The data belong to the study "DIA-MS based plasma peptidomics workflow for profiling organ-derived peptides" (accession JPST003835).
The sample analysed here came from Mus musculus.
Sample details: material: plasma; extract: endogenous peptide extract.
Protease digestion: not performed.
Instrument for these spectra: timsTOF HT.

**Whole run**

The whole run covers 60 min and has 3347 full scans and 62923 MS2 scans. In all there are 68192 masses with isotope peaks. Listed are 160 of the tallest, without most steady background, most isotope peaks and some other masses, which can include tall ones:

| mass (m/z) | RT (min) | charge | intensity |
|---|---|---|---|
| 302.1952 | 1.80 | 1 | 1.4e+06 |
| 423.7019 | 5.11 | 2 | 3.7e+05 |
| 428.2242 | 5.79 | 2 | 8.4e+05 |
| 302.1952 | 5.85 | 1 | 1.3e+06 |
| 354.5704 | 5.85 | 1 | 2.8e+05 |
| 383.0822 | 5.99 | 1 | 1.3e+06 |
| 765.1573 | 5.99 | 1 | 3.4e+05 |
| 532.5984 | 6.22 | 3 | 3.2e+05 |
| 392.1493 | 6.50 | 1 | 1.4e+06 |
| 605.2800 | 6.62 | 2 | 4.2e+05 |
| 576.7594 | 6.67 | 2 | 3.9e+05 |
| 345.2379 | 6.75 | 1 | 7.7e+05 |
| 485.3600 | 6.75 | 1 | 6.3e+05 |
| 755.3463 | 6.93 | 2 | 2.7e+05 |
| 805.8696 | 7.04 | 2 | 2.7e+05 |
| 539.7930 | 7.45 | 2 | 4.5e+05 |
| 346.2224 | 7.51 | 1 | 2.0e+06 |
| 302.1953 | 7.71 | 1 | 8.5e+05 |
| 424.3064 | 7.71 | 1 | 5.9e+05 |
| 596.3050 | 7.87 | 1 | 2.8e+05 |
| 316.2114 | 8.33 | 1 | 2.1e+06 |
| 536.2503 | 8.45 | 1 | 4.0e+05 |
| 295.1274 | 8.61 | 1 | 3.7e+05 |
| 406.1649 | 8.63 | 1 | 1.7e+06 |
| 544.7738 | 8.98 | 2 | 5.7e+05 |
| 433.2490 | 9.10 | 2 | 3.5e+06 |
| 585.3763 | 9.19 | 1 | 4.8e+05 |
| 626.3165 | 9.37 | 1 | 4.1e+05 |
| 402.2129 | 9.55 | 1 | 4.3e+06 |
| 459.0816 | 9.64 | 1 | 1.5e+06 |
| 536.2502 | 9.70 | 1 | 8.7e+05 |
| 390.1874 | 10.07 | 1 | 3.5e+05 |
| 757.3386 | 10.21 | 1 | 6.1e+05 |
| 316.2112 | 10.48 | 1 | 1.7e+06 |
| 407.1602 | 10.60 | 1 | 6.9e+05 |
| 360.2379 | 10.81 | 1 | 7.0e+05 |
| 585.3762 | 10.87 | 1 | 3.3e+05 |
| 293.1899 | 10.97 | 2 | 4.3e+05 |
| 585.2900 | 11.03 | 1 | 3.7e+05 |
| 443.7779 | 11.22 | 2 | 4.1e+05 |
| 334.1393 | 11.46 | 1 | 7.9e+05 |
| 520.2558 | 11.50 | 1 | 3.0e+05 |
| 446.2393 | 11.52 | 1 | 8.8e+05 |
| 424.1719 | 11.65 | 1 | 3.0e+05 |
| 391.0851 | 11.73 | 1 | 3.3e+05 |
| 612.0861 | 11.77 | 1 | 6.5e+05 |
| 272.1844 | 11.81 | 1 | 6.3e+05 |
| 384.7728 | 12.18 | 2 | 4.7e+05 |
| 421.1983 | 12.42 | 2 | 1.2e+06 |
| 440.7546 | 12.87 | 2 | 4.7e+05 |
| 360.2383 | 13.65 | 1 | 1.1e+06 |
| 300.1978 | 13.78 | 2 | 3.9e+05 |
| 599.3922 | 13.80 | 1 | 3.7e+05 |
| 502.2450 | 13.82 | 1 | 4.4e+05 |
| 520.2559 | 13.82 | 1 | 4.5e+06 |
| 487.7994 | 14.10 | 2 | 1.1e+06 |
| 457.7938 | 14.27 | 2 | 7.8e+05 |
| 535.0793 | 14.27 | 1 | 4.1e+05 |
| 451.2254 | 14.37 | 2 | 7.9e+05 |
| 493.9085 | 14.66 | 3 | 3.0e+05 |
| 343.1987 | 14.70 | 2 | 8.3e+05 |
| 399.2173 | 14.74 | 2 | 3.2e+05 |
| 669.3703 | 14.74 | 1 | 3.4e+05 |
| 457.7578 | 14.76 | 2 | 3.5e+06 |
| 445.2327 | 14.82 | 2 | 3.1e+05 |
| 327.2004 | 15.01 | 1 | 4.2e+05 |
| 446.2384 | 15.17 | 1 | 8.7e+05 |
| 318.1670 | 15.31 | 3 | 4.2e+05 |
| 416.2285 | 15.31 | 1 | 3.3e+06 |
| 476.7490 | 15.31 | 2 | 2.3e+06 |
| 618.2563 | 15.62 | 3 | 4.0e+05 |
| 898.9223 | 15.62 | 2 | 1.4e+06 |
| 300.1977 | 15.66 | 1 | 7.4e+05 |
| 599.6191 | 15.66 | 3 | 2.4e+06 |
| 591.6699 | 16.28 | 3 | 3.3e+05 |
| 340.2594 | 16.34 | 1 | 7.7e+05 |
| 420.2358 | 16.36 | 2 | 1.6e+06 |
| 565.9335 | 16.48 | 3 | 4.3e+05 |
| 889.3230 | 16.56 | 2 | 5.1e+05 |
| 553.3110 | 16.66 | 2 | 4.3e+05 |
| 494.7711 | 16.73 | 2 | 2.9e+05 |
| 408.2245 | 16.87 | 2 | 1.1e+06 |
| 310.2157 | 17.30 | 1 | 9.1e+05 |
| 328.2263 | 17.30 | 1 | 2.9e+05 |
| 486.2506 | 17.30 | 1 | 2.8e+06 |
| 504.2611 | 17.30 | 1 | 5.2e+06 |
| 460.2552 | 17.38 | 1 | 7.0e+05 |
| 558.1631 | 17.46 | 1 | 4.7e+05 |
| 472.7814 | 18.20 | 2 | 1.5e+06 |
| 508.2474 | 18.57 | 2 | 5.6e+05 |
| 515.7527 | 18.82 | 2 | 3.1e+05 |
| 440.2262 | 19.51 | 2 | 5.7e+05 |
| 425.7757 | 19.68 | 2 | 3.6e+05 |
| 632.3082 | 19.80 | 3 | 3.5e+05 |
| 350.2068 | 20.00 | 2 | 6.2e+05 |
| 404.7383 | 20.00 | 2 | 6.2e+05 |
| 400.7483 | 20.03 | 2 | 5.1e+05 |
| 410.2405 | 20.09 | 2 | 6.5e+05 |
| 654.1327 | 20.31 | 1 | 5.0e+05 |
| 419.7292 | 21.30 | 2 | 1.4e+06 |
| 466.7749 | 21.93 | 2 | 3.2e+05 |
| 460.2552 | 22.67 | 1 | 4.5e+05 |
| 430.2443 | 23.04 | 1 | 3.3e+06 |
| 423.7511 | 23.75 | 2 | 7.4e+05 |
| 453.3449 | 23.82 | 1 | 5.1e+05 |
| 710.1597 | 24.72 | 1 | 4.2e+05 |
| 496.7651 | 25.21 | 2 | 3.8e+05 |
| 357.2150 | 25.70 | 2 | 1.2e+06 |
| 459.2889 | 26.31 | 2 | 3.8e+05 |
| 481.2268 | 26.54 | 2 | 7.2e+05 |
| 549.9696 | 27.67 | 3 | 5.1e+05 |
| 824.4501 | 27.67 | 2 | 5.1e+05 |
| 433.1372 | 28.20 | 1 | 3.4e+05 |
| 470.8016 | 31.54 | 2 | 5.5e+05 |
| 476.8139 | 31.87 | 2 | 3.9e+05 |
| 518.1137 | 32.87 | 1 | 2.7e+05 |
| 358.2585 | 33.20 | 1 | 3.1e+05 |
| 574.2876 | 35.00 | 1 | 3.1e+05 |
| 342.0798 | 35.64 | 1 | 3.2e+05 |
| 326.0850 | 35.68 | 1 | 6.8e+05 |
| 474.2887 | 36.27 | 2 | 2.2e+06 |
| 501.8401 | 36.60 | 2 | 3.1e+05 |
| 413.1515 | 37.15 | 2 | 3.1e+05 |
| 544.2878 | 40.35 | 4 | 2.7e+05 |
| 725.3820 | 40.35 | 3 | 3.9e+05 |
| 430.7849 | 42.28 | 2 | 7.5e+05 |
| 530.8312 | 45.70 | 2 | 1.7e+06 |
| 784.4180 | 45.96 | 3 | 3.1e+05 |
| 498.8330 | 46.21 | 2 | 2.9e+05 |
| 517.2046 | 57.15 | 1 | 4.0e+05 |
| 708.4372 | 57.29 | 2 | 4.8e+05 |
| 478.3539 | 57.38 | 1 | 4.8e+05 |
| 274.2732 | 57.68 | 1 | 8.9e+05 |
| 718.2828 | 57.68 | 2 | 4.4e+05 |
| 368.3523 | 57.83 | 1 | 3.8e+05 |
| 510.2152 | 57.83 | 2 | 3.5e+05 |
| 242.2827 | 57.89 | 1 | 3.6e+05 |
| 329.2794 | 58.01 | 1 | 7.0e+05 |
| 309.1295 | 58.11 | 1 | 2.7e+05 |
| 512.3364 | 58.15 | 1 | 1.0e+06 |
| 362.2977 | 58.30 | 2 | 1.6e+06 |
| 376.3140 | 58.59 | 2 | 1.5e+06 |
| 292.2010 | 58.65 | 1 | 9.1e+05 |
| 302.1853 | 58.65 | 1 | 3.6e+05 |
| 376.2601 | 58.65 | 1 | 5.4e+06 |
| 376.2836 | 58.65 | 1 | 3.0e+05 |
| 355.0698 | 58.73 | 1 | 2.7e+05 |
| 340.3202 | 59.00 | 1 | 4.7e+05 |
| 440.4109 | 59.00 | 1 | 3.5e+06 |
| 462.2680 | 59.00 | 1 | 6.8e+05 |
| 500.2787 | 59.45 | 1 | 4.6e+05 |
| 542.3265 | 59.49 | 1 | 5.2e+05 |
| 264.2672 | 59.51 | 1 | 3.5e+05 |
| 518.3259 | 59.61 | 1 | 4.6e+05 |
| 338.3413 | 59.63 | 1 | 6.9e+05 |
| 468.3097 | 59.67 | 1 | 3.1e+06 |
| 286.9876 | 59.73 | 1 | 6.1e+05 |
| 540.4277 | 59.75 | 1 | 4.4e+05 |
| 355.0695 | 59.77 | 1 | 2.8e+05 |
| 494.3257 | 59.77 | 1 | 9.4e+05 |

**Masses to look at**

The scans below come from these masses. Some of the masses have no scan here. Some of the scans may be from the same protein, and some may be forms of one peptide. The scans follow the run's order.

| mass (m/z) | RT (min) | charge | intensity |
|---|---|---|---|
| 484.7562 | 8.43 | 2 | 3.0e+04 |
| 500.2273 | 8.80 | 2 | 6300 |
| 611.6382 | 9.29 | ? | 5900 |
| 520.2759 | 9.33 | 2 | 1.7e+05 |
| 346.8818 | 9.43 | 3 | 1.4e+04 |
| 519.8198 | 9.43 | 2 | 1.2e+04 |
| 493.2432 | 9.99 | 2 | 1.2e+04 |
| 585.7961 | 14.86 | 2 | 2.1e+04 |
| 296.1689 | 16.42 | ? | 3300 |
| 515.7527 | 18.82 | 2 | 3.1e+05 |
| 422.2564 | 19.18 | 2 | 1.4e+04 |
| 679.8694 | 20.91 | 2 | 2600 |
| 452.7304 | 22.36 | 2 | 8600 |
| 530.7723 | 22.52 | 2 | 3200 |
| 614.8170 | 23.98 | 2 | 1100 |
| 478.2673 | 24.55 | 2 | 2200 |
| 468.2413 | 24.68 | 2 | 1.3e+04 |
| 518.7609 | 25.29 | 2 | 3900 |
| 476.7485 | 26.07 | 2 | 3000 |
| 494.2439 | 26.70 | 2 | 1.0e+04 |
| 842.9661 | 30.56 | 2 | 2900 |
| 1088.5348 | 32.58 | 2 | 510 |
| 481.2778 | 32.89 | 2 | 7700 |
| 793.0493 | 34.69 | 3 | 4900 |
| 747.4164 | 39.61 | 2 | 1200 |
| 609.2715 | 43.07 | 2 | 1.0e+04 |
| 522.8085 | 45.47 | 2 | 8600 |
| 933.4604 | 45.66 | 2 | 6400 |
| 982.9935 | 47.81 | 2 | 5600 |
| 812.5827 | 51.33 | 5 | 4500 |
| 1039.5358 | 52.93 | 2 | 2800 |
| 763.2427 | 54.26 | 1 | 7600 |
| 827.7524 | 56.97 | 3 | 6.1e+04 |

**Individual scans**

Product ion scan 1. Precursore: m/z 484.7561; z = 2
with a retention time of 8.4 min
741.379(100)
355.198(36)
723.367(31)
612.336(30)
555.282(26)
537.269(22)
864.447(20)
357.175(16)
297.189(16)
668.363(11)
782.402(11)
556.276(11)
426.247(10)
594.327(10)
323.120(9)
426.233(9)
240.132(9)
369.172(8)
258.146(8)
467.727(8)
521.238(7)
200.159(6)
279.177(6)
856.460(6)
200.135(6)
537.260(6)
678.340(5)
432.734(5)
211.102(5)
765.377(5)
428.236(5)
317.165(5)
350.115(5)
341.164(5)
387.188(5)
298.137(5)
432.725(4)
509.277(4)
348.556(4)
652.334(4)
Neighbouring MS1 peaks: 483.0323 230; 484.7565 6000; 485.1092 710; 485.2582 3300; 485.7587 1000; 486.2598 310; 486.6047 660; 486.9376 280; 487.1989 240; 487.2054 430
Peptide: NLEEKPAPA - 99%
Protein: Apolipoprotein A-II (Apoa2, P09813)
Identified fragments: y3 +APA = 258.146; y4 +P = 355.198; y6 +EK = 612.336; y7 +E = 741.379; b3 +NLE = 357.175; b7 = 782.402; y3-18 = 240.132; y6-18 = 594.327; y7-18 = 723.367; b7-17 = 765.377; int. EEK = 387.188; int. EKPA = 426.233

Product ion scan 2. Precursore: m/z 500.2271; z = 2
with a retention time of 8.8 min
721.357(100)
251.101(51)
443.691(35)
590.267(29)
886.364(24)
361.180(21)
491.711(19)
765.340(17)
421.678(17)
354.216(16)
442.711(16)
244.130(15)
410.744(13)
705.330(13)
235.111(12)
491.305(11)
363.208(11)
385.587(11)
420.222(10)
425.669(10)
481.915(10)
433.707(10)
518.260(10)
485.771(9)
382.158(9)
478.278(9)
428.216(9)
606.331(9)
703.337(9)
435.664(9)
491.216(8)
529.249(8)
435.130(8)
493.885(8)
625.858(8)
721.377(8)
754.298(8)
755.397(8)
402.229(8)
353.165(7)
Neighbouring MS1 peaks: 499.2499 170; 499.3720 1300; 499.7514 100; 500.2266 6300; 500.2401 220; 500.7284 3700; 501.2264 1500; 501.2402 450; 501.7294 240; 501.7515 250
Peptide: DYDDKKCL - 99%
Protein: Cytochrome P450 2E1 (Cyp2e1, Q05421)
Identified fragments: y2 +CL = 235.111; y3 +K = 363.208; y4 +K = 491.305; y5 +D = 606.331; y6 +D = 721.357; y6^2+ = 361.180; y7^2+ +Y = 442.711; b6 = 765.340; y6-18 = 703.337; y7-18^2+ = 433.707; b7-18^2+ = 425.669; a2 = 251.101; parent-18^2+ = 491.216; parent-17^2+ = 491.711; int. DK = 244.130

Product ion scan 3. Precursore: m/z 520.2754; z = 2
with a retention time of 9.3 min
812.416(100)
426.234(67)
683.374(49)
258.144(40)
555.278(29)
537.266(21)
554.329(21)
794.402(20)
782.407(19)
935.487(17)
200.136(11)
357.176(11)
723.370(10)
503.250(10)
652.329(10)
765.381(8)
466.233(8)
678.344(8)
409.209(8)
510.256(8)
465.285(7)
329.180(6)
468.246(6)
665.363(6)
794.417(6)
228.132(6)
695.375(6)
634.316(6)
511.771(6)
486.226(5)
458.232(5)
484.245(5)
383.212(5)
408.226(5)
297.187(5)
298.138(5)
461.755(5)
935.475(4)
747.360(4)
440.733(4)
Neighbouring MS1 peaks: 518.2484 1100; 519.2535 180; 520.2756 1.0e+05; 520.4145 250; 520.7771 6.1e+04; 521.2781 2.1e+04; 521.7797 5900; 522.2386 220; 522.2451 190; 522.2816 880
Against scan 1, the neutral mass is about 71.04 Da heavier. Shared peaks include scan 1's b3 and b7. Shifted by that mass: scan 1's y3 to 329.180 (y4 here), y4 to 426.234 (y5 here), y6 to 683.374 (y7 here), y7 to 812.416 (y8 here).
Peptide: NLEEKPAPAA - 99%
Protein: Apolipoprotein A-II (Apoa2, P09813)
Identified fragments: y3 +PAA = 258.144; y4 +A = 329.180; y5 +P = 426.234; y6 +K = 554.329; y7 +E = 683.374; y8 +E = 812.416; b2 +NL = 228.132; b3 +E = 357.176; b4 +E = 486.226; b7 +KPA = 782.407; y7-18 = 665.363; y8-18 = 794.402; b7-17 = 765.381; a2 = 200.136; parent-17^2+ = 511.771

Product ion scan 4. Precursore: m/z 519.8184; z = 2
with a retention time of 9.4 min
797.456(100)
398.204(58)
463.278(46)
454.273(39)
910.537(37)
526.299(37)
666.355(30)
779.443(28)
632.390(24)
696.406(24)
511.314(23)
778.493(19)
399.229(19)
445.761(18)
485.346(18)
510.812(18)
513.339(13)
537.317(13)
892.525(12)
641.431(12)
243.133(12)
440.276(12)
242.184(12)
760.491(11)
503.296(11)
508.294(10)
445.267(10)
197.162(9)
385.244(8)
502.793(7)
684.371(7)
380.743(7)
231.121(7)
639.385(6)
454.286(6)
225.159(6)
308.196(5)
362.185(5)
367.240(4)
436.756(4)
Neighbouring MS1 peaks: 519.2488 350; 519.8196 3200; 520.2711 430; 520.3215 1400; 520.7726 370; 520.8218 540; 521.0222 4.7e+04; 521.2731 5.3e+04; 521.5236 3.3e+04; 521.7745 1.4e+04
Peptide: KLTGIKHEL - 99%
Protein: Cofilin-1 (Cfl1, P18760)
Identified fragments: y3 +HEL = 398.204; y4 +K = 526.299; y5 +I = 639.385; y6 +G = 696.406; y7 +T = 797.456; y7^2+ = 399.229; y8 +L = 910.537; b2 +KL = 242.184; b5 +TGI = 513.339; b6 +K = 641.431; b7 +H = 778.493; b8^2+ +E = 454.273; y2-18 = 243.133; y4-18 = 508.294; y7-18 = 779.443; y8-18 = 892.525; b2-17 = 225.159; b7-18 = 760.491; b7-18^2+ = 380.743; b8-18^2+ = 445.267; b8-17^2+ = 445.761; a5 = 485.346; parent-18^2+ = 510.812; parent-17^2+ = 511.314; int. LTGI = 385.244

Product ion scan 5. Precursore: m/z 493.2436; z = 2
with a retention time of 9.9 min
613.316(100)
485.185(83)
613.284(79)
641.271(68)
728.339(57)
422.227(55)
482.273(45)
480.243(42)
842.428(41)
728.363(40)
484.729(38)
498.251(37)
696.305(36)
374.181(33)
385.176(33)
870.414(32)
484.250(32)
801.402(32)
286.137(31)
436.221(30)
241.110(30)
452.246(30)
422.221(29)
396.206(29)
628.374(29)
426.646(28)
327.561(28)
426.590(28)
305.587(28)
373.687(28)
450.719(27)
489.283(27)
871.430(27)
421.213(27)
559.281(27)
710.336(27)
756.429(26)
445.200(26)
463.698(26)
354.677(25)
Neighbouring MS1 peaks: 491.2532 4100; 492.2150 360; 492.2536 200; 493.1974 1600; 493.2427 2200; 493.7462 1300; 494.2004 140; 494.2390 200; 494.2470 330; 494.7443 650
Peptide: SGLDMHTKP - 99%
Protein: Betaine--homocysteine S-methyltransferase 1 (Bhmt, O35490)
Identified fragments: y4 = 482.273; y5 +M = 613.316; y6 +D = 728.339; y7^2+ +L = 421.213; b6 = 641.271; b8 +TK = 870.414; y6-18 = 710.336; parent-17^2+ = 484.729; int. DMHT = 485.185; int. MHTK = 498.251

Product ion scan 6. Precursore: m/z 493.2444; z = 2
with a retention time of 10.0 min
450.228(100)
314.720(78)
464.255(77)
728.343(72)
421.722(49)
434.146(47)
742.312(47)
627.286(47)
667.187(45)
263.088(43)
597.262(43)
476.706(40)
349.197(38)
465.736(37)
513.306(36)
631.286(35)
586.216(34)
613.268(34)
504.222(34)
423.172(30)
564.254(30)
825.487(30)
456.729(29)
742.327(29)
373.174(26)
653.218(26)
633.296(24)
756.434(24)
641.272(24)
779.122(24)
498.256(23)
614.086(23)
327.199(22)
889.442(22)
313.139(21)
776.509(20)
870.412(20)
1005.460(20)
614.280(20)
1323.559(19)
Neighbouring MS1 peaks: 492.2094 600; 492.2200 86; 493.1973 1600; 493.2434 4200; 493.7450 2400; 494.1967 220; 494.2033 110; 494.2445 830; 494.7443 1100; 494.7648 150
The same precursor as scan 5 and at about the same time. Recurring here: scan 5's b6, b8 and y6.
Peptide: SGLDMHTKP - 99%
Protein: Betaine--homocysteine S-methyltransferase 1 (Bhmt, O35490)
Identified fragments: y6 = 728.343; b4 = 373.174; b5 +M = 504.222; b6 +H = 641.272; b7 +T = 742.312; b8 +K = 870.412; y3-18 = 327.199; y4-18 = 464.255

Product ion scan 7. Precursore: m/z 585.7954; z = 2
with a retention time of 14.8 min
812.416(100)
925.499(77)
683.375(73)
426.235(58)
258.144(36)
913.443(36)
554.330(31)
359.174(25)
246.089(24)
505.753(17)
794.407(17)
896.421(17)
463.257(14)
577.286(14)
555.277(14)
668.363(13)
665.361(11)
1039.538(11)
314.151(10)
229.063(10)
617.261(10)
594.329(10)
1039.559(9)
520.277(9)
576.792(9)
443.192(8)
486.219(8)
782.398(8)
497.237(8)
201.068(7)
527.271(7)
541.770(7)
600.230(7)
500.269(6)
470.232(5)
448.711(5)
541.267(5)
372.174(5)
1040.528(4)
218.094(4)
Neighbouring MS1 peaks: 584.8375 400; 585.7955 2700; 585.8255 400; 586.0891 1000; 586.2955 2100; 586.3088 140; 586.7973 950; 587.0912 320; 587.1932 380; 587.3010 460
Compared with scan 3, this peptide measures about 131.04 Da heavier. The peaks in common include that scan's y3, y5, y6, y7 and y8. Moved by the same mass: that scan's b2 to 359.174 (b3 here), b4 to 617.261 (b5 here), b7 to 913.443 (b8 here).
Peptide: MNLEEKPAPAA - 99%
Protein: Apolipoprotein A-II (Apoa2, P09813)
Identified fragments: y3 +PAA = 258.144; y5 +PA = 426.235; y6 +K = 554.330; y7 +E = 683.375; y8 +E = 812.416; y9 +L = 925.499; y9^2+ = 463.257; y10 +N = 1039.538; y10^2+ = 520.277; b2 +MN = 246.089; b3 +L = 359.174; b5 +EE = 617.261; b8 +KPA = 913.443; b9^2+ +P = 505.753; b10^2+ +A = 541.267; y7-18 = 665.361; y8-18 = 794.407; b2-17 = 229.063; b5-17 = 600.230; b8-17 = 896.421; b8-17^2+ = 448.711; b9-17^2+ = 497.237; a2 = 218.094; parent-18^2+ = 576.792; parent-17^2+ = 577.286; int. LEE = 372.174; int. NLEE = 486.219; int. LEEK = 500.269

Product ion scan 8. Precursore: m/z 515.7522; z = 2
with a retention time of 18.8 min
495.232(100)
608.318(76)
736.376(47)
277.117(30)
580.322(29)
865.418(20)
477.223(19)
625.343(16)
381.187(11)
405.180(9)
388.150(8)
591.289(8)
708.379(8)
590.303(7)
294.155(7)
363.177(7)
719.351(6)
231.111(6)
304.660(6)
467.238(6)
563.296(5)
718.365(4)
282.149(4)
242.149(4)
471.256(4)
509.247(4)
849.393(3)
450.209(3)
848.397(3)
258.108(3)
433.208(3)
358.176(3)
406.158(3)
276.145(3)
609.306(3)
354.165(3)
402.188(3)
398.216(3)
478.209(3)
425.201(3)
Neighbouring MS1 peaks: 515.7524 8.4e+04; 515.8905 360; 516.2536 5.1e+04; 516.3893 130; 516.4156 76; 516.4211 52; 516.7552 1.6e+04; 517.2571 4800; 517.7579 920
Peptide: HGVSNLQEF - 99%
Protein: Adiponectin receptor protein 2 (Adipor2, Q8BQS5)
Identified fragments: b3 +HGV = 294.155; b4 +S = 381.187; b5 +N = 495.232; b6 +L = 608.318; b6^2+ = 304.660; b7 +Q = 736.376; b8 +E = 865.418; b8^2+ = 433.208; y2-18 = 277.117; y3-18 = 405.180; y3-17 = 406.158; b3-18 = 276.145; b4-18 = 363.177; b5-18 = 477.223; b5-17 = 478.209; b6-18 = 590.303; b6-17 = 591.289; b7-18 = 718.365; b7-17 = 719.351; b8-17 = 848.397; a5 = 467.238; a6 = 580.322; a7 = 708.379; int. LQ = 242.149; int. QE = 258.108; b8-17 isotope = 849.393

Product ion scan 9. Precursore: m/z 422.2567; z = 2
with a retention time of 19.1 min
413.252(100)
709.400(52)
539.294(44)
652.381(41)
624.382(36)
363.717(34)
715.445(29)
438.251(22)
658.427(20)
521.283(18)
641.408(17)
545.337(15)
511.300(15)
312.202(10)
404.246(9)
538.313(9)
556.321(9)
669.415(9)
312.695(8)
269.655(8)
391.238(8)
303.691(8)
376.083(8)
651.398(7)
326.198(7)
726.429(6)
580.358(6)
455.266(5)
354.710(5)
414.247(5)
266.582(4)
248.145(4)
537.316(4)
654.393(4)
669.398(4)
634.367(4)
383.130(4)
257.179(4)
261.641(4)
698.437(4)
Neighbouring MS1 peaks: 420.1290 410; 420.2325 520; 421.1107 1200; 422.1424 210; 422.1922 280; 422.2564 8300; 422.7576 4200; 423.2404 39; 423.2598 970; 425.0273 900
Peptide: QGLRTIGV - 98%
Protein: Dynamin-2 (Dnm2, P39054) (or a close relative)
Identified fragments: y5 = 545.337; y6 +L = 658.427; y7 +G = 715.445; b4 = 455.266; b5 +T = 556.321; b6 +I = 669.398; b7 +G = 726.429; b7^2+ = 363.717; y6-17 = 641.408; b4-17 = 438.251; b5-18 = 538.313; b5-17 = 539.294; b5-18^2+ = 269.655; b6-18 = 651.398; b6-17 = 652.381; b6-18^2+ = 326.198; b7-17 = 709.400; b7-18^2+ = 354.710; parent-18^2+ = 413.252

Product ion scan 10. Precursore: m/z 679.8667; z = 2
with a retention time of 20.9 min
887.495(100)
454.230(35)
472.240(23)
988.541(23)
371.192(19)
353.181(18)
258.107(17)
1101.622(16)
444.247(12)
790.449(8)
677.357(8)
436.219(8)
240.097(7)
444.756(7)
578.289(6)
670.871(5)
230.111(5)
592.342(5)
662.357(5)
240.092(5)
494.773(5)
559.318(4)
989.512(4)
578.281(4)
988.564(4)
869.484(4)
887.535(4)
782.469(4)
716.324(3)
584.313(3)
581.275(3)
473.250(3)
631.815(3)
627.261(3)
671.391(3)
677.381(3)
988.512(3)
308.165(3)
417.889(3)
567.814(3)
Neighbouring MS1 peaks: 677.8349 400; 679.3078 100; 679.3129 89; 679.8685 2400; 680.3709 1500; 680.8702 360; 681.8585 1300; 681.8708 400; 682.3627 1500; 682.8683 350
Peptide: EQLTPLVRSAGTS - 99%
Protein: Apolipoprotein A-II (Apoa2, P09813)
Identified fragments: y6 = 578.289; y7 +V = 677.357; y9 +PL = 887.495; y9^2+ = 444.247; y10 +T = 988.541; y10^2+ = 494.773; y11 +L = 1101.622; b2 +EQ = 258.107; b3 +L = 371.192; b4 +T = 472.240; y9-18 = 869.484; b2-18 = 240.097; b3-18 = 353.181; b4-18 = 454.230; b11-18^2+ = 567.814; a2 = 230.111

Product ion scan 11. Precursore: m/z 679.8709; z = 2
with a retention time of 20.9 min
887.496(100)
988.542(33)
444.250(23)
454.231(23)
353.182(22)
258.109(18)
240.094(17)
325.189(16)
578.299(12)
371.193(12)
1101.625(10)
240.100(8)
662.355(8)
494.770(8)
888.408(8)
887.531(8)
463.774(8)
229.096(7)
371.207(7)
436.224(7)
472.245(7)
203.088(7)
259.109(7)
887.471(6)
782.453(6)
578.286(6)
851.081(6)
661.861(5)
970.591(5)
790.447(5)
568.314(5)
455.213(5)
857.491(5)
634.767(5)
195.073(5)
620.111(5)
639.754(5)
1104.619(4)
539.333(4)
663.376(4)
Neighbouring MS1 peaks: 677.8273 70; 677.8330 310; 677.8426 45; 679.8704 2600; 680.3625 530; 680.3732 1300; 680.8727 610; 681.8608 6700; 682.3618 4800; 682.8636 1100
Same precursor as scan 10 and at about the same time. Recurring here: scan 10's b3, b4, y6, y9, y9^2+, y10, y10^2+ and y11.
Peptide: EQLTPLVRSAGTS - 90%
Protein: Apolipoprotein A-II (Apoa2, P09813)
Identified fragments: y6 = 578.286; y8 +LV = 790.447; y9 +P = 887.496; y9^2+ = 444.250; y10 +T = 988.542; y10^2+ = 494.770; y11 +L = 1101.625; b2 +EQ = 258.109; b3 +L = 371.193; b4 +T = 472.245; b2-18 = 240.100; b3-18 = 353.182; b4-18 = 454.231; b4-17 = 455.213; b11-17^2+ = 568.314

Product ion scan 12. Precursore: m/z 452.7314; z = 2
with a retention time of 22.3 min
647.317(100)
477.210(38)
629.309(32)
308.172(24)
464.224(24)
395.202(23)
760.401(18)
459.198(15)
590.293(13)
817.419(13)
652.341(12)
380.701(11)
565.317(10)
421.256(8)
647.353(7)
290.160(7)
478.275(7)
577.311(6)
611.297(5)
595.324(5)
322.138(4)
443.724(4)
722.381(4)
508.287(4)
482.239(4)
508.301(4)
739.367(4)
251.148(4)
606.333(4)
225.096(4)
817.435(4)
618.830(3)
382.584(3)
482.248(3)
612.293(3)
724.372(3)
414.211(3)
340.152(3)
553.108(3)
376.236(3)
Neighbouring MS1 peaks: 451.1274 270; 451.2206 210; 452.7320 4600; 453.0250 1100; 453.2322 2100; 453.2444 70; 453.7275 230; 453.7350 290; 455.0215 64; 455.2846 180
Peptide: SGLGLHSSF - 99%
Protein: Zinc finger and BTB domain-containing protein 5 (Zbtb5, Q7TQG0)
Identified fragments: y3 +SSF = 340.152; y4 +H = 477.210; y5 +L = 590.293; y6 +G = 647.317; y7 +L = 760.401; y7^2+ = 380.701; y8 +G = 817.419; b6 = 565.317; b7 +S = 652.341; b8 +S = 739.367; y3-18 = 322.138; y4-18 = 459.198; y6-18 = 629.309; parent-18^2+ = 443.724; int. LH = 251.148; int. GLH = 308.172; int. GLHS = 395.202; int. LGLH = 421.256

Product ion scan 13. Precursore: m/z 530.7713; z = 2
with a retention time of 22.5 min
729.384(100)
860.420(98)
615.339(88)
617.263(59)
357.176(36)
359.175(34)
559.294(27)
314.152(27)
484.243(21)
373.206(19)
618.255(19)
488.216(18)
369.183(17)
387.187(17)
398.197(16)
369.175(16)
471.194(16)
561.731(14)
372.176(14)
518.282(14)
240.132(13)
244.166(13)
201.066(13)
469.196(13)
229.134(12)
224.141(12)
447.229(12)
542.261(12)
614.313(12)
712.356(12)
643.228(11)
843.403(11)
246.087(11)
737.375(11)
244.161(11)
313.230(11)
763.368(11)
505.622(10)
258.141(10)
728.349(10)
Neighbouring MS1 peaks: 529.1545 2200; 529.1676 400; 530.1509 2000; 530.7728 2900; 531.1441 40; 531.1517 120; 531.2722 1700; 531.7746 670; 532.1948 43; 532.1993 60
Peptide: SLMNLEEKP - 99%
Protein: Apolipoprotein A-II (Apoa2, P09813)
Identified fragments: y2 +KP = 244.166; y3 +E = 373.206; y5 +LE = 615.339; y6 +N = 729.384; y7 +M = 860.420; b5 = 559.294; y4-18 = 484.243; y6-17 = 712.356; y7-17 = 843.403; b3-18 = 314.152; b5-17 = 542.261; int. NLE = 357.176; int. LMN = 359.175; int. LEE = 372.176; int. EEK = 387.187; int. MNLE = 488.216

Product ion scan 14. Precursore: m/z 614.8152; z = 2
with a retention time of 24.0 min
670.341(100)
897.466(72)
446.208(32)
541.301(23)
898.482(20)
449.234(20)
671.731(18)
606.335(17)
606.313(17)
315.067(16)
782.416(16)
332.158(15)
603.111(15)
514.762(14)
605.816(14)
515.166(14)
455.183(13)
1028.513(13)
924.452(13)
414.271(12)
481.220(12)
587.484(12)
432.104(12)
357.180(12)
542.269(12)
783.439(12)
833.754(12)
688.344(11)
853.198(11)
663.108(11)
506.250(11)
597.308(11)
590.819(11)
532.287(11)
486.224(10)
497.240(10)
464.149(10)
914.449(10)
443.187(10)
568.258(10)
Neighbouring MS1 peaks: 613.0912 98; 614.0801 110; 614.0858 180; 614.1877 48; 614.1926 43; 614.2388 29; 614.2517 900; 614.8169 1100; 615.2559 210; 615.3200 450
Relative to scan 13, the neutral mass is about 168.09 Da heavier. Shifted by that mass: scan 13's y3 to 541.301 (y5 here), y5 to 783.439 (y7 here), y6 to 897.466 (y8 here), y7 to 1028.513 (y9 here).
Peptide: SLMNLEEKPAP - 99%
Protein: Apolipoprotein A-II (Apoa2, P09813)
Identified fragments: y5 = 541.301; y6 +E = 670.341; y7 +L = 783.439; y8 +N = 897.466; y8^2+ = 449.234; y9 +M = 1028.513; y9^2+ = 514.762; b3 +SLM = 332.158; b4 +N = 446.208; b6 +LE = 688.344; y9-17^2+ = 506.250; b5-17 = 542.269; parent-18^2+ = 605.816; parent-17^2+ = 606.313; int. NLE = 357.180; int. NLEE = 486.224

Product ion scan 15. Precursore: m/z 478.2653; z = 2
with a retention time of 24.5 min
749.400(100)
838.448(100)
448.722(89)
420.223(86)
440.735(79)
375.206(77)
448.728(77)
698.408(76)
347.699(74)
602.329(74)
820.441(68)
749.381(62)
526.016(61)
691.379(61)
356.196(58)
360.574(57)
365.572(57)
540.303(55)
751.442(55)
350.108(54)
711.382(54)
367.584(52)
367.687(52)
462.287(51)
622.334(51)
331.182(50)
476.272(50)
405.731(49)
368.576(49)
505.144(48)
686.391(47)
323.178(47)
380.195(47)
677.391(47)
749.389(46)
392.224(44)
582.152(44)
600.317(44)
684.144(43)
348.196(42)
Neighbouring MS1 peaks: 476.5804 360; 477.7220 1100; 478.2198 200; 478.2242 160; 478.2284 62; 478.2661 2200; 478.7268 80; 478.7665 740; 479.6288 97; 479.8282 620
Peptide: FGSKFVTAV - 90%
Protein: Nuclear protein localization protein 4 homolog (Nploc4, P60670)
Identified fragments: y7 = 751.442; b4 = 420.223; b8 = 838.448; b7-18 = 749.400; b7-18^2+ = 375.206; b8-18 = 820.441

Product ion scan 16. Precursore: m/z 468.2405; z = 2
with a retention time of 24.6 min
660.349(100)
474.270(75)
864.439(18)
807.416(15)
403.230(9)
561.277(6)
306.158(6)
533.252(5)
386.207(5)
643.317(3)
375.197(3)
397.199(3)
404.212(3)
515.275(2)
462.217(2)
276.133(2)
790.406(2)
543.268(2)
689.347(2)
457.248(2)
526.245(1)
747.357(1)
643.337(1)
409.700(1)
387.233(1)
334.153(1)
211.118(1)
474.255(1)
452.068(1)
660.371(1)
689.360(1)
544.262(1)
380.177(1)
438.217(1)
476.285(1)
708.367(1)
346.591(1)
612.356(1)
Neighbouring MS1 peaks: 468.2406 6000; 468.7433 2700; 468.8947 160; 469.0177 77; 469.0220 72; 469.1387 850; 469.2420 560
Peptide: AGFWAREV - 99%
Protein: Dimethylglycine dehydrogenase, mitochondrial (Dmgdh, Q9DBT9)
Identified fragments: y3 +REV = 403.230; y4 +A = 474.270; y5 +W = 660.349; y6 +F = 807.416; y6^2+ = 404.212; y7 +G = 864.439; b3 +AGF = 276.133; b4 +W = 462.217; b5 +A = 533.252; b6 +R = 689.347; b7^2+ +E = 409.700; y3-17 = 386.207; y4-17 = 457.248; y5-17 = 643.317; int. FW-28 = 306.158; int. FW = 334.153; int. WARE = 543.268

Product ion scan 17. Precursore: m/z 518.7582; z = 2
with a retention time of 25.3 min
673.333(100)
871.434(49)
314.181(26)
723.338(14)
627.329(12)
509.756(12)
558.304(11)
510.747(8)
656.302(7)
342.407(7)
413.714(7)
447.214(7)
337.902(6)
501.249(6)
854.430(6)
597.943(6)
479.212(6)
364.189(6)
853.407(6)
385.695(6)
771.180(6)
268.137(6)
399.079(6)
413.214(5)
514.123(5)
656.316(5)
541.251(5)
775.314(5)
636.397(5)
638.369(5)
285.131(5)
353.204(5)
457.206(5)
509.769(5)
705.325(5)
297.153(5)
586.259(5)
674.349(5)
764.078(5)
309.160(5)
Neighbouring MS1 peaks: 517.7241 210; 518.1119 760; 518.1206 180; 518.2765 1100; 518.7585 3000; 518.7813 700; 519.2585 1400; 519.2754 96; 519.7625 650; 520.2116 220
Peptide: KGQPFDPTF - 99%
Protein: Cytochrome P450 2E1 (Cyp2e1, Q05421)
Identified fragments: y3 +PTF = 364.189; y4 +D = 479.212; y6 +PF = 723.338; b3 +KGQ = 314.181; b5 +PF = 558.304; b6 +D = 673.333; b7^2+ +P = 385.695; b8 +T = 871.434; y6-18 = 705.325; b3-17 = 297.153; b6-17 = 656.302; parent-18^2+ = 509.756; int. PFDP = 457.206

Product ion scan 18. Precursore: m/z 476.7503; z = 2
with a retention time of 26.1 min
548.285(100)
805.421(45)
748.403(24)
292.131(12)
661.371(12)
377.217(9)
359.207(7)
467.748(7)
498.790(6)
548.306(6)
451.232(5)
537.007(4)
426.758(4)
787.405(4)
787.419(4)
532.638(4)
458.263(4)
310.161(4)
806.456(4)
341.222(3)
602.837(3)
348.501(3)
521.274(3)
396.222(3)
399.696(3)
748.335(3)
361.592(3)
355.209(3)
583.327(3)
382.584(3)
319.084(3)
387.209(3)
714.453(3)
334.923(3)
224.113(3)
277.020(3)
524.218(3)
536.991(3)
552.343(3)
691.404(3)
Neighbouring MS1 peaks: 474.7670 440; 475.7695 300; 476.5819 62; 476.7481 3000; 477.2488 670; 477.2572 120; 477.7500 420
Peptide: FGSIPREF - 99%
Protein: Cytochrome P450 2E1 (Cyp2e1, Q05421)
Identified fragments: y3 +REF = 451.232; y4 +P = 548.285; y5 +I = 661.371; y6 +S = 748.403; y7 +G = 805.421; b3 +FGS = 292.131; b7 = 787.405; b4-18 = 387.209; parent-18^2+ = 467.748

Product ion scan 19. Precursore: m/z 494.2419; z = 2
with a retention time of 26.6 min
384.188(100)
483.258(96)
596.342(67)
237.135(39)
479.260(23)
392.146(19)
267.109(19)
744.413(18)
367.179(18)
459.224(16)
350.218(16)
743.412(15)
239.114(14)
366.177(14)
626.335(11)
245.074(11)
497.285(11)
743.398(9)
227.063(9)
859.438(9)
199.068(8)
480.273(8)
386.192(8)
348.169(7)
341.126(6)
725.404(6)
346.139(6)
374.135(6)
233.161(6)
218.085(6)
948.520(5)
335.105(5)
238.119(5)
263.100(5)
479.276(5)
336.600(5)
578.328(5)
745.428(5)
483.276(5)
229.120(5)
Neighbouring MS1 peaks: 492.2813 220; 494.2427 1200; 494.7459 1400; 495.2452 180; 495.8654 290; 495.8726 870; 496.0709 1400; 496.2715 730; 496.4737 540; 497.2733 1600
Peptide: EDFLVHEV - 95%
Protein: TBC1 domain family member 10B (Tbc1d10b, Q8BHL3)
Identified fragments: y3 +HEV = 384.188; y4 +V = 483.258; y5 +L = 596.342; y6 +F = 743.412; b2 +ED = 245.074; b3 +F = 392.146; y2-18 = 229.120; y3-18 = 366.177; y5-18 = 578.328; y6-18 = 725.404; b3-18 = 374.135; int. VH = 237.135; int. HE-28 = 239.114; int. HE = 267.109; int. LVH = 350.218; int. LVHE = 479.260; int. FLVH = 497.285

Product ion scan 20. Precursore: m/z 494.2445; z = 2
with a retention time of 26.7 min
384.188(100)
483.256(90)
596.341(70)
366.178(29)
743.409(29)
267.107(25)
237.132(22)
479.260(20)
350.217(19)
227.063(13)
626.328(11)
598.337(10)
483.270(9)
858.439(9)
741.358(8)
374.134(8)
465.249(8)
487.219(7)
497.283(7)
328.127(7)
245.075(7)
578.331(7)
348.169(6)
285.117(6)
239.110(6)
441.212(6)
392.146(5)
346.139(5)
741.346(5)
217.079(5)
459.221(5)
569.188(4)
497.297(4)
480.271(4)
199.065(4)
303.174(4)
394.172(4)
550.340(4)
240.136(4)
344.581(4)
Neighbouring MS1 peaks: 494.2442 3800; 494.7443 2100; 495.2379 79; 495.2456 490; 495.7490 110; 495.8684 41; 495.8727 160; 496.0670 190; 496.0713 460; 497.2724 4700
Same precursor as scan 19 and at about the same time. The peaks in common include that scan's b2, b3, y3, y4, y5 and y6.
Peptide: EDFLVHEV - 90%; else EDFLVDHL - 5%
More than one peptide fits the precursor and some of the fragments.
Protein: TBC1 domain family member 10B (Tbc1d10b, Q8BHL3)
Identified fragments, assuming the first: y3 +HEV = 384.188; y4 +V = 483.256; y5 +L = 596.341; y6 +F = 743.409; y7 +D = 858.439; b2 +ED = 245.075; b3 +F = 392.146; b6 +LVH = 741.358; y3-18 = 366.178; y4-18 = 465.249; y5-18 = 578.331; b2-18 = 227.063; b3-18 = 374.134; b4-18 = 487.219; a2 = 217.079; int. HE = 267.107; int. LVH = 350.217; int. LVHE = 479.260

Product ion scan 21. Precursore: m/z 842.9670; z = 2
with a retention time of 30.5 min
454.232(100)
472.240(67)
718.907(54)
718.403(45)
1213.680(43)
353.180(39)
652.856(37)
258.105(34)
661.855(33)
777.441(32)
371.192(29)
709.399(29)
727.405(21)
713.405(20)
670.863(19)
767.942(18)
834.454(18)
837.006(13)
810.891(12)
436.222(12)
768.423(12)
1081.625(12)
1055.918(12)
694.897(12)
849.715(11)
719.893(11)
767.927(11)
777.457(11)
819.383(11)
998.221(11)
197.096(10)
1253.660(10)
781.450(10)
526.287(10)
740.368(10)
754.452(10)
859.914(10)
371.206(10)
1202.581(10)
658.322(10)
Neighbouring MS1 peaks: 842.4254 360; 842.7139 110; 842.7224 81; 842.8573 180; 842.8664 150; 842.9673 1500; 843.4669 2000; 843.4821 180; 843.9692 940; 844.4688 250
Against scan 11, the neutral mass is about 326.19 Da heavier. Recurring here: that scan's b2, b3 and b4. Moved by the same mass: scan 11's y9 to 1213.680 (y12 here).
Peptide: EQLTPLVRSAGTSLVN - 90%
Protein: Apolipoprotein A-II (Apoa2, P09813)
Identified fragments: y12 = 1213.680; b2 +EQ = 258.105; b3 +L = 371.192; b4 +T = 472.240; b7 +PLV = 781.450; b12 = 1253.660; b13^2+ +S = 670.863; b14^2+ +L = 727.405; b3-18 = 353.180; b4-18 = 454.232; b13-18^2+ = 661.855; b14-18^2+ = 718.403; b15-18^2+ = 767.927; b15-17^2+ = 768.423; parent-17^2+ = 834.454; b14-18^2+ isotope = 718.907

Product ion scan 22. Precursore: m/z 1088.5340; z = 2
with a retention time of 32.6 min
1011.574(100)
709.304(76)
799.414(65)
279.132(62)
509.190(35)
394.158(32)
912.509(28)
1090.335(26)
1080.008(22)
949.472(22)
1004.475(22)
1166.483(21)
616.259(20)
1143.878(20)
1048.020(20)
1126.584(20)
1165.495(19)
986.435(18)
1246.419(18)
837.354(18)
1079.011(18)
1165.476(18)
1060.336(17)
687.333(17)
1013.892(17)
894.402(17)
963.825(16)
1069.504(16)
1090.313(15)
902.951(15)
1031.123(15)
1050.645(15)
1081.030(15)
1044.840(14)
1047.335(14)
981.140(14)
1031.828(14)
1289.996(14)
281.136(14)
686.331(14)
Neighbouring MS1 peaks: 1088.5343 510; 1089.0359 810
Peptide: LEEGKEILVGDVGQTVDDPY - 99%
Protein: Cofilin-1 (Cfl1, P18760)
Identified fragments: y2 +PY = 279.132; y3 +D = 394.158; y4 +D = 509.190; y6 +TV = 709.304; y7 +Q = 837.354; y11 = 1165.495; y17^2+ = 902.951; b6 = 686.331; b7 +I = 799.414; b8 +L = 912.509; b9 +V = 1011.574; b18^2+ = 949.472; parent-17^2+ = 1080.008

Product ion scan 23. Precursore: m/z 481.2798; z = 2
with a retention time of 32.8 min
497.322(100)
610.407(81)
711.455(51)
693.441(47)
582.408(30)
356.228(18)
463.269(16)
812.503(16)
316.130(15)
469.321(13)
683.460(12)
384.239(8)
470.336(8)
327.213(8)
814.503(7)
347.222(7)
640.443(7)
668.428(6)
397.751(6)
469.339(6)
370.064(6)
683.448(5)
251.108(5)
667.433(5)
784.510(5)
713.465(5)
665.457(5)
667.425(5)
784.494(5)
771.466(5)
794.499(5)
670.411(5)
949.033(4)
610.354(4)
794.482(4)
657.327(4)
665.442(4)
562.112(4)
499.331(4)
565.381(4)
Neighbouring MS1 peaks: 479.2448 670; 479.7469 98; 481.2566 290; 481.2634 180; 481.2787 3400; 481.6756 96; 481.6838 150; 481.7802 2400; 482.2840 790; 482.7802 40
Peptide: RGLGILTTM - 80%; else RNIILTTM - 20%
More than one peptide fits the precursor and some of the fragments.
Protein: Zinc transporter SLC39A7 (Slc39a7, Q31125), if the peptide is right
Identified fragments, assuming the first: y2 +TM = 251.108; b3 +RGL = 327.213; b4 +G = 384.239; b5 +I = 497.322; b6 +L = 610.407; b7 +T = 711.455; b7^2+ = 356.228; b8 +T = 812.503; b7-18 = 693.441; b7-18^2+ = 347.222; b8-18 = 794.499; b8-18^2+ = 397.751; a6 = 582.408; a7 = 683.460; a8 = 784.510

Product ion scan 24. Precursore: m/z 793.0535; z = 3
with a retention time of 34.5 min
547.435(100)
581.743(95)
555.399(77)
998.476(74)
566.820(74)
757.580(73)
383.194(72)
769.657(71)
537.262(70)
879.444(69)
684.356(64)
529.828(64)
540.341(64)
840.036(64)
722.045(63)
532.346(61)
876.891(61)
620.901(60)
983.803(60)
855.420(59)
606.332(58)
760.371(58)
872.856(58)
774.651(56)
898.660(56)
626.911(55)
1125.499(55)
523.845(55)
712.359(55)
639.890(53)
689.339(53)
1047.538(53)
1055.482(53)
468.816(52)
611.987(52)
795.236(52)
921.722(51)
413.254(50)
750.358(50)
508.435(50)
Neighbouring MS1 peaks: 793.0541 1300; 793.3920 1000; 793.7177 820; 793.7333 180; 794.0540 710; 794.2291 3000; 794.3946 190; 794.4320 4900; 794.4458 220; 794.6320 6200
Peptide: PAVDPLDSTSRIMDPNIVGNEH - 60%
Protein: ATP synthase F(1) complex catalytic subunit beta, mitochondrial (Atp5f1b, P56480), if the peptide is right
Identified fragments: y8 = 879.444; y10 +MD = 1125.499; y19^2+ = 1055.482; b4 = 383.194; b16^2+ = 855.420; y12-17^2+ = 689.339

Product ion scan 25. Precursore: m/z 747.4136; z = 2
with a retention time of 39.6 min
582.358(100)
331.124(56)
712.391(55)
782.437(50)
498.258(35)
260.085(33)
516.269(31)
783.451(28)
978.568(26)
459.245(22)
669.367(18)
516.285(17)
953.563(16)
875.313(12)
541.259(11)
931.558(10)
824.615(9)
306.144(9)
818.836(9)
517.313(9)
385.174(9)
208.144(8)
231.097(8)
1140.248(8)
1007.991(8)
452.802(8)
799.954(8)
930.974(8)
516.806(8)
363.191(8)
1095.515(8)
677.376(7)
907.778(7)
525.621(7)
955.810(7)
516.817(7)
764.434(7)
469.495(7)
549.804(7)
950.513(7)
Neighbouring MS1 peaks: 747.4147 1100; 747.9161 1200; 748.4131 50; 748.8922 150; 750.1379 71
Peptide: DSGAPIKIPVGPETL - 99%
Protein: ATP synthase F(1) complex catalytic subunit beta, mitochondrial (Atp5f1b, P56480)
Identified fragments: y4 = 459.245; y5 +G = 516.269; y7 +PV = 712.391; y9 +KI = 953.563; y11^2+ +PI = 582.358; b3 +DSG = 260.085; b4 +A = 331.124; b6 +PI = 541.259; b7 +K = 669.367; b8 +I = 782.437; b10 +PV = 978.568; y5-18 = 498.258; b8-18 = 764.434; int. ET = 231.097; int. GPET = 385.174

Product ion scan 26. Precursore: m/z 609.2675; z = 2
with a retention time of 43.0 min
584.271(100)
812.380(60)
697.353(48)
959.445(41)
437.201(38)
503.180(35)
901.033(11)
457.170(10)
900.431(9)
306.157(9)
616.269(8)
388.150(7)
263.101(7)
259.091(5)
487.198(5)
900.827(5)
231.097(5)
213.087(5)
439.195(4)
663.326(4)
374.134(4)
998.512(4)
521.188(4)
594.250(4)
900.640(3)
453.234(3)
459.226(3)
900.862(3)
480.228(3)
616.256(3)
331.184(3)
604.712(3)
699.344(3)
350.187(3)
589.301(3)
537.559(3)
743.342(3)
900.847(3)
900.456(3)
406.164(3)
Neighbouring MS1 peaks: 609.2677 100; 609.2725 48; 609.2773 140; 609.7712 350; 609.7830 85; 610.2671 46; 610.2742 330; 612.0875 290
Peptide: EEFDLFMRM - 99%
Protein: SWI/SNF-related matrix-associated actin-dependent regulator of chromatin subfamily A member 4 (Smarca4, Q3TKT4) (or a close relative)
Identified fragments: y2 +RM = 306.157; y3 +M = 437.201; y4 +F = 584.271; y5 +L = 697.353; y6 +D = 812.380; y7 +F = 959.445; y7^2+ = 480.228; b2 +EE = 259.091; b3 +F = 406.164; b4 +D = 521.188; b3-18 = 388.150; b4-18 = 503.180; b5-18 = 616.256; a2 = 231.097; int. FD = 263.101

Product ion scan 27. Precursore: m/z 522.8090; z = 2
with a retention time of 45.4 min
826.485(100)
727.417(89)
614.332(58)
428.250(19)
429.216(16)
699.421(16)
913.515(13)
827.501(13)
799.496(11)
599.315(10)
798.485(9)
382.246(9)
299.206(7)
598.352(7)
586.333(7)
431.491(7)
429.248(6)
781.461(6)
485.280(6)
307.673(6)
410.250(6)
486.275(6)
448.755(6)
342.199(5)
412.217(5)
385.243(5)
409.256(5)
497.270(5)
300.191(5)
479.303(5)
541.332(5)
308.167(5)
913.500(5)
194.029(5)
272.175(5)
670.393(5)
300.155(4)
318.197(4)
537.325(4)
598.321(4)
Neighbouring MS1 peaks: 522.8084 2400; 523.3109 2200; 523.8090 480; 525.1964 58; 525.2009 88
Peptide: KGLEWLVSL - 99%
Protein: SWI/SNF-related matrix-associated actin-dependent regulator of chromatin subfamily A member 4 (Smarca4, Q3TKT4)
Identified fragments: y3 +VSL = 318.197; b3 +KGL = 299.206; b4 +E = 428.250; b5 +W = 614.332; b5^2+ = 307.673; b6 +L = 727.417; b7 +V = 826.485; b8 +S = 913.515; y3-18 = 300.191; b8-17^2+ = 448.755; a5 = 586.333; a6 = 699.421; a7 = 798.485; int. GLE = 300.155; int. LEW = 429.216; int. WLVS = 486.275

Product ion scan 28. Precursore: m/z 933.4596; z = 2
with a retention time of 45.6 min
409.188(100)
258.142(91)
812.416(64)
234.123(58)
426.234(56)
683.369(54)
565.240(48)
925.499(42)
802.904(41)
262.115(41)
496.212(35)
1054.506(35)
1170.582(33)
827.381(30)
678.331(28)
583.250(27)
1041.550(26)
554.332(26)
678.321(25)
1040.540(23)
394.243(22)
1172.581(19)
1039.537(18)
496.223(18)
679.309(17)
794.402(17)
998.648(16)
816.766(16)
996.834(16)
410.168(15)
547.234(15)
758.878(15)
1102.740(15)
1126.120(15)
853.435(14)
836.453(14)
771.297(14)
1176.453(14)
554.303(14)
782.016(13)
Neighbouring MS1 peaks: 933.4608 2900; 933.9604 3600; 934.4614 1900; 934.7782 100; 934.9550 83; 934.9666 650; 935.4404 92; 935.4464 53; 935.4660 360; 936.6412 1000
Relative to scan 7, this peptide measures about 695.33 Da heavier. Recurring here: that scan's y3, y5, y6, y7, y8, y9 and y10. Shifted by that mass: that scan's b3 to 1054.506 (b9 here).
Peptide: NFFSSLMNLEEKPAPAA - 99%
Protein: Apolipoprotein A-II (Apoa2, P09813)
Identified fragments: y3 +PAA = 258.142; y5 +PA = 426.234; y6 +K = 554.332; y7 +E = 683.369; y8 +E = 812.416; y9 +L = 925.499; y10 +N = 1039.537; y11 +M = 1170.582; y15^2+ = 802.904; b2 +NF = 262.115; b3 +F = 409.188; b4 +S = 496.223; b5 +S = 583.250; b7 +LM = 827.381; b9 +NL = 1054.506; y8-18 = 794.402; b5-18 = 565.240; b6-18 = 678.321; b6-17 = 679.309; a2 = 234.123; int. KPAP = 394.243; y10 isotope = 1040.540; y10 2nd isotope = 1041.550

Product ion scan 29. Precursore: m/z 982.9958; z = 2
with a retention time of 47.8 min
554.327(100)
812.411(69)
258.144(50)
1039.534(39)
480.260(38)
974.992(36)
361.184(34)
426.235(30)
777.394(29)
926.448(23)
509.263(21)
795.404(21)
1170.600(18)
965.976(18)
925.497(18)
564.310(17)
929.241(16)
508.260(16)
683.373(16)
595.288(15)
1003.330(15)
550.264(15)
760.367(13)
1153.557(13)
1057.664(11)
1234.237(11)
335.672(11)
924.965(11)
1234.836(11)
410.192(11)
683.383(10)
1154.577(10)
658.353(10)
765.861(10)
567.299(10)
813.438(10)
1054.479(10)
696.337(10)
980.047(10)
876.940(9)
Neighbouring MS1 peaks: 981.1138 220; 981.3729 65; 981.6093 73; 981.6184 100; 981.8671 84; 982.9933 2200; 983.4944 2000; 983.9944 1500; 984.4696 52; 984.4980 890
Relative to scan 28, this peptide measures about 99.07 Da heavier. The peaks in common include that scan's y3, y5, y6, y7, y8, y9, y10 and y11. Moved by the same mass: scan 28's b2 to 361.184 (b3 here), b3 to 508.260 (b4 here), b4 to 595.288 (b5 here), b7 to 926.448 (b8 here), b9 to 1153.557 (b10 here).
Peptide: VNFFSSLMNLEEKPAPAA - 99%
Protein: Apolipoprotein A-II (Apoa2, P09813)
Identified fragments: y3 +PAA = 258.144; y5 +PA = 426.235; y6 +K = 554.327; y7 +E = 683.373; y8 +E = 812.411; y9 +L = 925.497; y10 +N = 1039.534; y11 +M = 1170.600; b3 +VNF = 361.184; b4 +F = 508.260; b5 +S = 595.288; b7 +SL = 795.404; b8 +M = 926.448; b10 +NL = 1153.557; b7-18 = 777.394; a4 = 480.260

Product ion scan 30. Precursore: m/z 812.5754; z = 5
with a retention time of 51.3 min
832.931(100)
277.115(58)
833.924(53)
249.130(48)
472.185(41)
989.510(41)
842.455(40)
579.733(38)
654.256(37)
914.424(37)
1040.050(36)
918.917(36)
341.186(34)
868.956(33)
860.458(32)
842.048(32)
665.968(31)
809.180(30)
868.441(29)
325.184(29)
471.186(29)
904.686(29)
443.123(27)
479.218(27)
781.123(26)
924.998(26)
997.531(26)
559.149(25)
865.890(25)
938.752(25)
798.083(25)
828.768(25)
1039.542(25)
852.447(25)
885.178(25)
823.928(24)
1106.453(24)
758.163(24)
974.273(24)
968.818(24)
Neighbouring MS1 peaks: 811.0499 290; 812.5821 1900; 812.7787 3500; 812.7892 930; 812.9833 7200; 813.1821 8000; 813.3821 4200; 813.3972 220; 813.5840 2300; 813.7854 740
Peptide: no reliable match

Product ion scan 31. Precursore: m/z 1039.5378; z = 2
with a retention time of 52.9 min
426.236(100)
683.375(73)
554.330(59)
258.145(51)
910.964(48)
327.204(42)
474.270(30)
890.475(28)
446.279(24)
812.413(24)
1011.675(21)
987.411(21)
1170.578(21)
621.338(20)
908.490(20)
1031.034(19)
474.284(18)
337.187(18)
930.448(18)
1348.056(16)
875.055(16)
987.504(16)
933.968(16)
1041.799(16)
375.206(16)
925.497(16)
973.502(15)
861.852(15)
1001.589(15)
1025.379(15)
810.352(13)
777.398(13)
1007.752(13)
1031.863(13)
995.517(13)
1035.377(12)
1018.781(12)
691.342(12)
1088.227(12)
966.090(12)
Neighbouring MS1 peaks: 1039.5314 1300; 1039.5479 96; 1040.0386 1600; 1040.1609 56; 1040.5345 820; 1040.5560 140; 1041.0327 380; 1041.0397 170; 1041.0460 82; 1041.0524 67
Against scan 29, the neutral mass is about 113.08 Da heavier. Recurring here: scan 29's y3, y5, y6, y7, y8, y9 and y11. Shifted by that mass: scan 29's b3 to 474.270 (b4 here), b4 to 621.338 (b5 here), b7 to 908.490 (b8 here).
Peptide: LVNFFSSLMNLEEKPAPAA - 99%
Protein: Apolipoprotein A-II (Apoa2, P09813)
Identified fragments: y3 +PAA = 258.145; y5 +PA = 426.236; y6 +K = 554.330; y7 +E = 683.375; y8 +E = 812.413; y9 +L = 925.497; y11 +MN = 1170.578; b3 +LVN = 327.204; b4 +F = 474.270; b5 +F = 621.338; b8 +SSL = 908.490; b16^2+ = 910.964; b6-17 = 691.342; b7-18 = 777.398; b8-18 = 890.475; a4 = 446.279; parent-17^2+ = 1031.034; int. PAPA = 337.187

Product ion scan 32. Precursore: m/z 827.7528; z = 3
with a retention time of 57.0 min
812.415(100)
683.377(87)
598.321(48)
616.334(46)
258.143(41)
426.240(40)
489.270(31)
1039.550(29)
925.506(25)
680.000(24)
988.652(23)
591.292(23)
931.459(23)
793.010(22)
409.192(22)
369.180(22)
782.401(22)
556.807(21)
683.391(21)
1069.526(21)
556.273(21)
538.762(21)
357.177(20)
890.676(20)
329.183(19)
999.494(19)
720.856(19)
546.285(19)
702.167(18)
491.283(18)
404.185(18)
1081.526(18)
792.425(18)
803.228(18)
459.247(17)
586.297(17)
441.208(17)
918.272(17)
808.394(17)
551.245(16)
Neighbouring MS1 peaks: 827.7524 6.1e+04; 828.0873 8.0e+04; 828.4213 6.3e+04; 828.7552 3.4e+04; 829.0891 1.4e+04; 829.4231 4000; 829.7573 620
Compared with scan 31, the neutral mass is about 403.18 Da heavier. The peaks in common include that scan's y3, y5, y7, y8 and y9.
Peptide: SAGTSLVNFFSSLMNLEEKPAPAA - 90%
Protein: Apolipoprotein A-II (Apoa2, P09813)
Identified fragments: y3 +PAA = 258.143; y4 +A = 329.183; y5 +P = 426.240; y7 +EK = 683.377; y8 +E = 812.415; y9 +L = 925.506; y10 +N = 1039.550; b5 = 404.185; b7 +LV = 616.334; y14-17^2+ = 720.856; b7-18 = 598.321; int. NLE = 357.177; int. NFF = 409.192

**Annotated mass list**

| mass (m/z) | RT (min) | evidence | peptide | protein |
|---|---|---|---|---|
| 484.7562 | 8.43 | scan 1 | NLEEKPAPA | Apoa2 |
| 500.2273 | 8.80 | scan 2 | DYDDKKCL | Cyp2e1 |
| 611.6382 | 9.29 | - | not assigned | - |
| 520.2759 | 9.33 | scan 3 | NLEEKPAPAA | Apoa2 |
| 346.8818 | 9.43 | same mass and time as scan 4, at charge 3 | KLTGIKHEL | Cfl1 |
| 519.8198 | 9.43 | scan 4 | KLTGIKHEL | Cfl1 |
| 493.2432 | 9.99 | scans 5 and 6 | SGLDMHTKP | Bhmt |
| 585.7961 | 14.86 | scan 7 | MNLEEKPAPAA | Apoa2 |
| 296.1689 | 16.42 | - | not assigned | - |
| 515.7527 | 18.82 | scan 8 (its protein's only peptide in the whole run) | HGVSNLQEF | Adipor2 (rests on one peptide) |
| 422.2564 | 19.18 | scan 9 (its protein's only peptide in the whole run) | QGLRTIGV | Dnm2 (or a close relative) (rests on one peptide) |
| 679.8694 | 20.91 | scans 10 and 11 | EQLTPLVRSAGTS | Apoa2 |
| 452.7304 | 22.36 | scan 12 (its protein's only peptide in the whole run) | SGLGLHSSF | Zbtb5 (rests on one peptide) |
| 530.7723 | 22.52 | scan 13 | SLMNLEEKP | Apoa2 |
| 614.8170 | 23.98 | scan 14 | SLMNLEEKPAP | Apoa2 |
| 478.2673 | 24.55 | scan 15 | FGSKFVTAV | Nploc4 |
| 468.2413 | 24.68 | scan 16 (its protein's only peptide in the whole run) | AGFWAREV | Dmgdh (rests on one peptide) |
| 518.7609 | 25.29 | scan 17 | KGQPFDPTF | Cyp2e1 |
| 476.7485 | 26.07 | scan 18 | FGSIPREF | Cyp2e1 |
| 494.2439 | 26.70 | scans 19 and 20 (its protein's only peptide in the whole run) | EDFLVHEV | Tbc1d10b (rests on one peptide) |
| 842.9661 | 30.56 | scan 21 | EQLTPLVRSAGTSLVN | Apoa2 |
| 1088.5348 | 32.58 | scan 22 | LEEGKEILVGDVGQTVDDPY | Cfl1 |
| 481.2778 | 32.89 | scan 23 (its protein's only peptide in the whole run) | RGLGILTTM (uncertain) | Slc39a7, if the peptide is right (rests on one peptide) |
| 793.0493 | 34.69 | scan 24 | PAVDPLDSTSRIMDPNIVGNEH (uncertain) | Atp5f1b, if the peptide is right |
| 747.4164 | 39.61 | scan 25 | DSGAPIKIPVGPETL | Atp5f1b |
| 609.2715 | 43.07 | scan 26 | EEFDLFMRM | Smarca4 (or a close relative) |
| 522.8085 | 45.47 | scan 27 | KGLEWLVSL | Smarca4 |
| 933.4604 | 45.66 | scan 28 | NFFSSLMNLEEKPAPAA | Apoa2 |
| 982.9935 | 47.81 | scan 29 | VNFFSSLMNLEEKPAPAA | Apoa2 |
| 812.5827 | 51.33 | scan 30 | not assigned | - |
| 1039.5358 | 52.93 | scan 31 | LVNFFSSLMNLEEKPAPAA | Apoa2 |
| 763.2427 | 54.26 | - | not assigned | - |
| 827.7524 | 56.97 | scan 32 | SAGTSLVNFFSSLMNLEEKPAPAA | Apoa2 |

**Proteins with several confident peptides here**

- Scans 1, 3, 7, 10, 11, 13, 14, 21, 28, 29, 31 and 32: 11 peptides of Apolipoprotein A-II (Apoa2, P09813). These scans cover residues 70-101 of its 102 residues.
- Scans 2, 17 and 18: 3 peptides of Cytochrome P450 2E1 (Cyp2e1, Q05421). These scans cover residues 162-170, 190-197 and 478-485 of its 493 residues.
- Scans 4 and 22: 2 peptides of Cofilin-1 (Cfl1, P18760). These scans cover residues 49-68 and 127-135 of its 166 residues.
- Scans 26 and 27: 2 peptides of SWI/SNF-related matrix-associated actin-dependent regulator of chromatin subfamily A member 4 (Smarca4, Q3TKT4). These scans cover residues 760-768 and 1278-1286 of its 1613 residues. 1 of the peptides could also come from a close relative.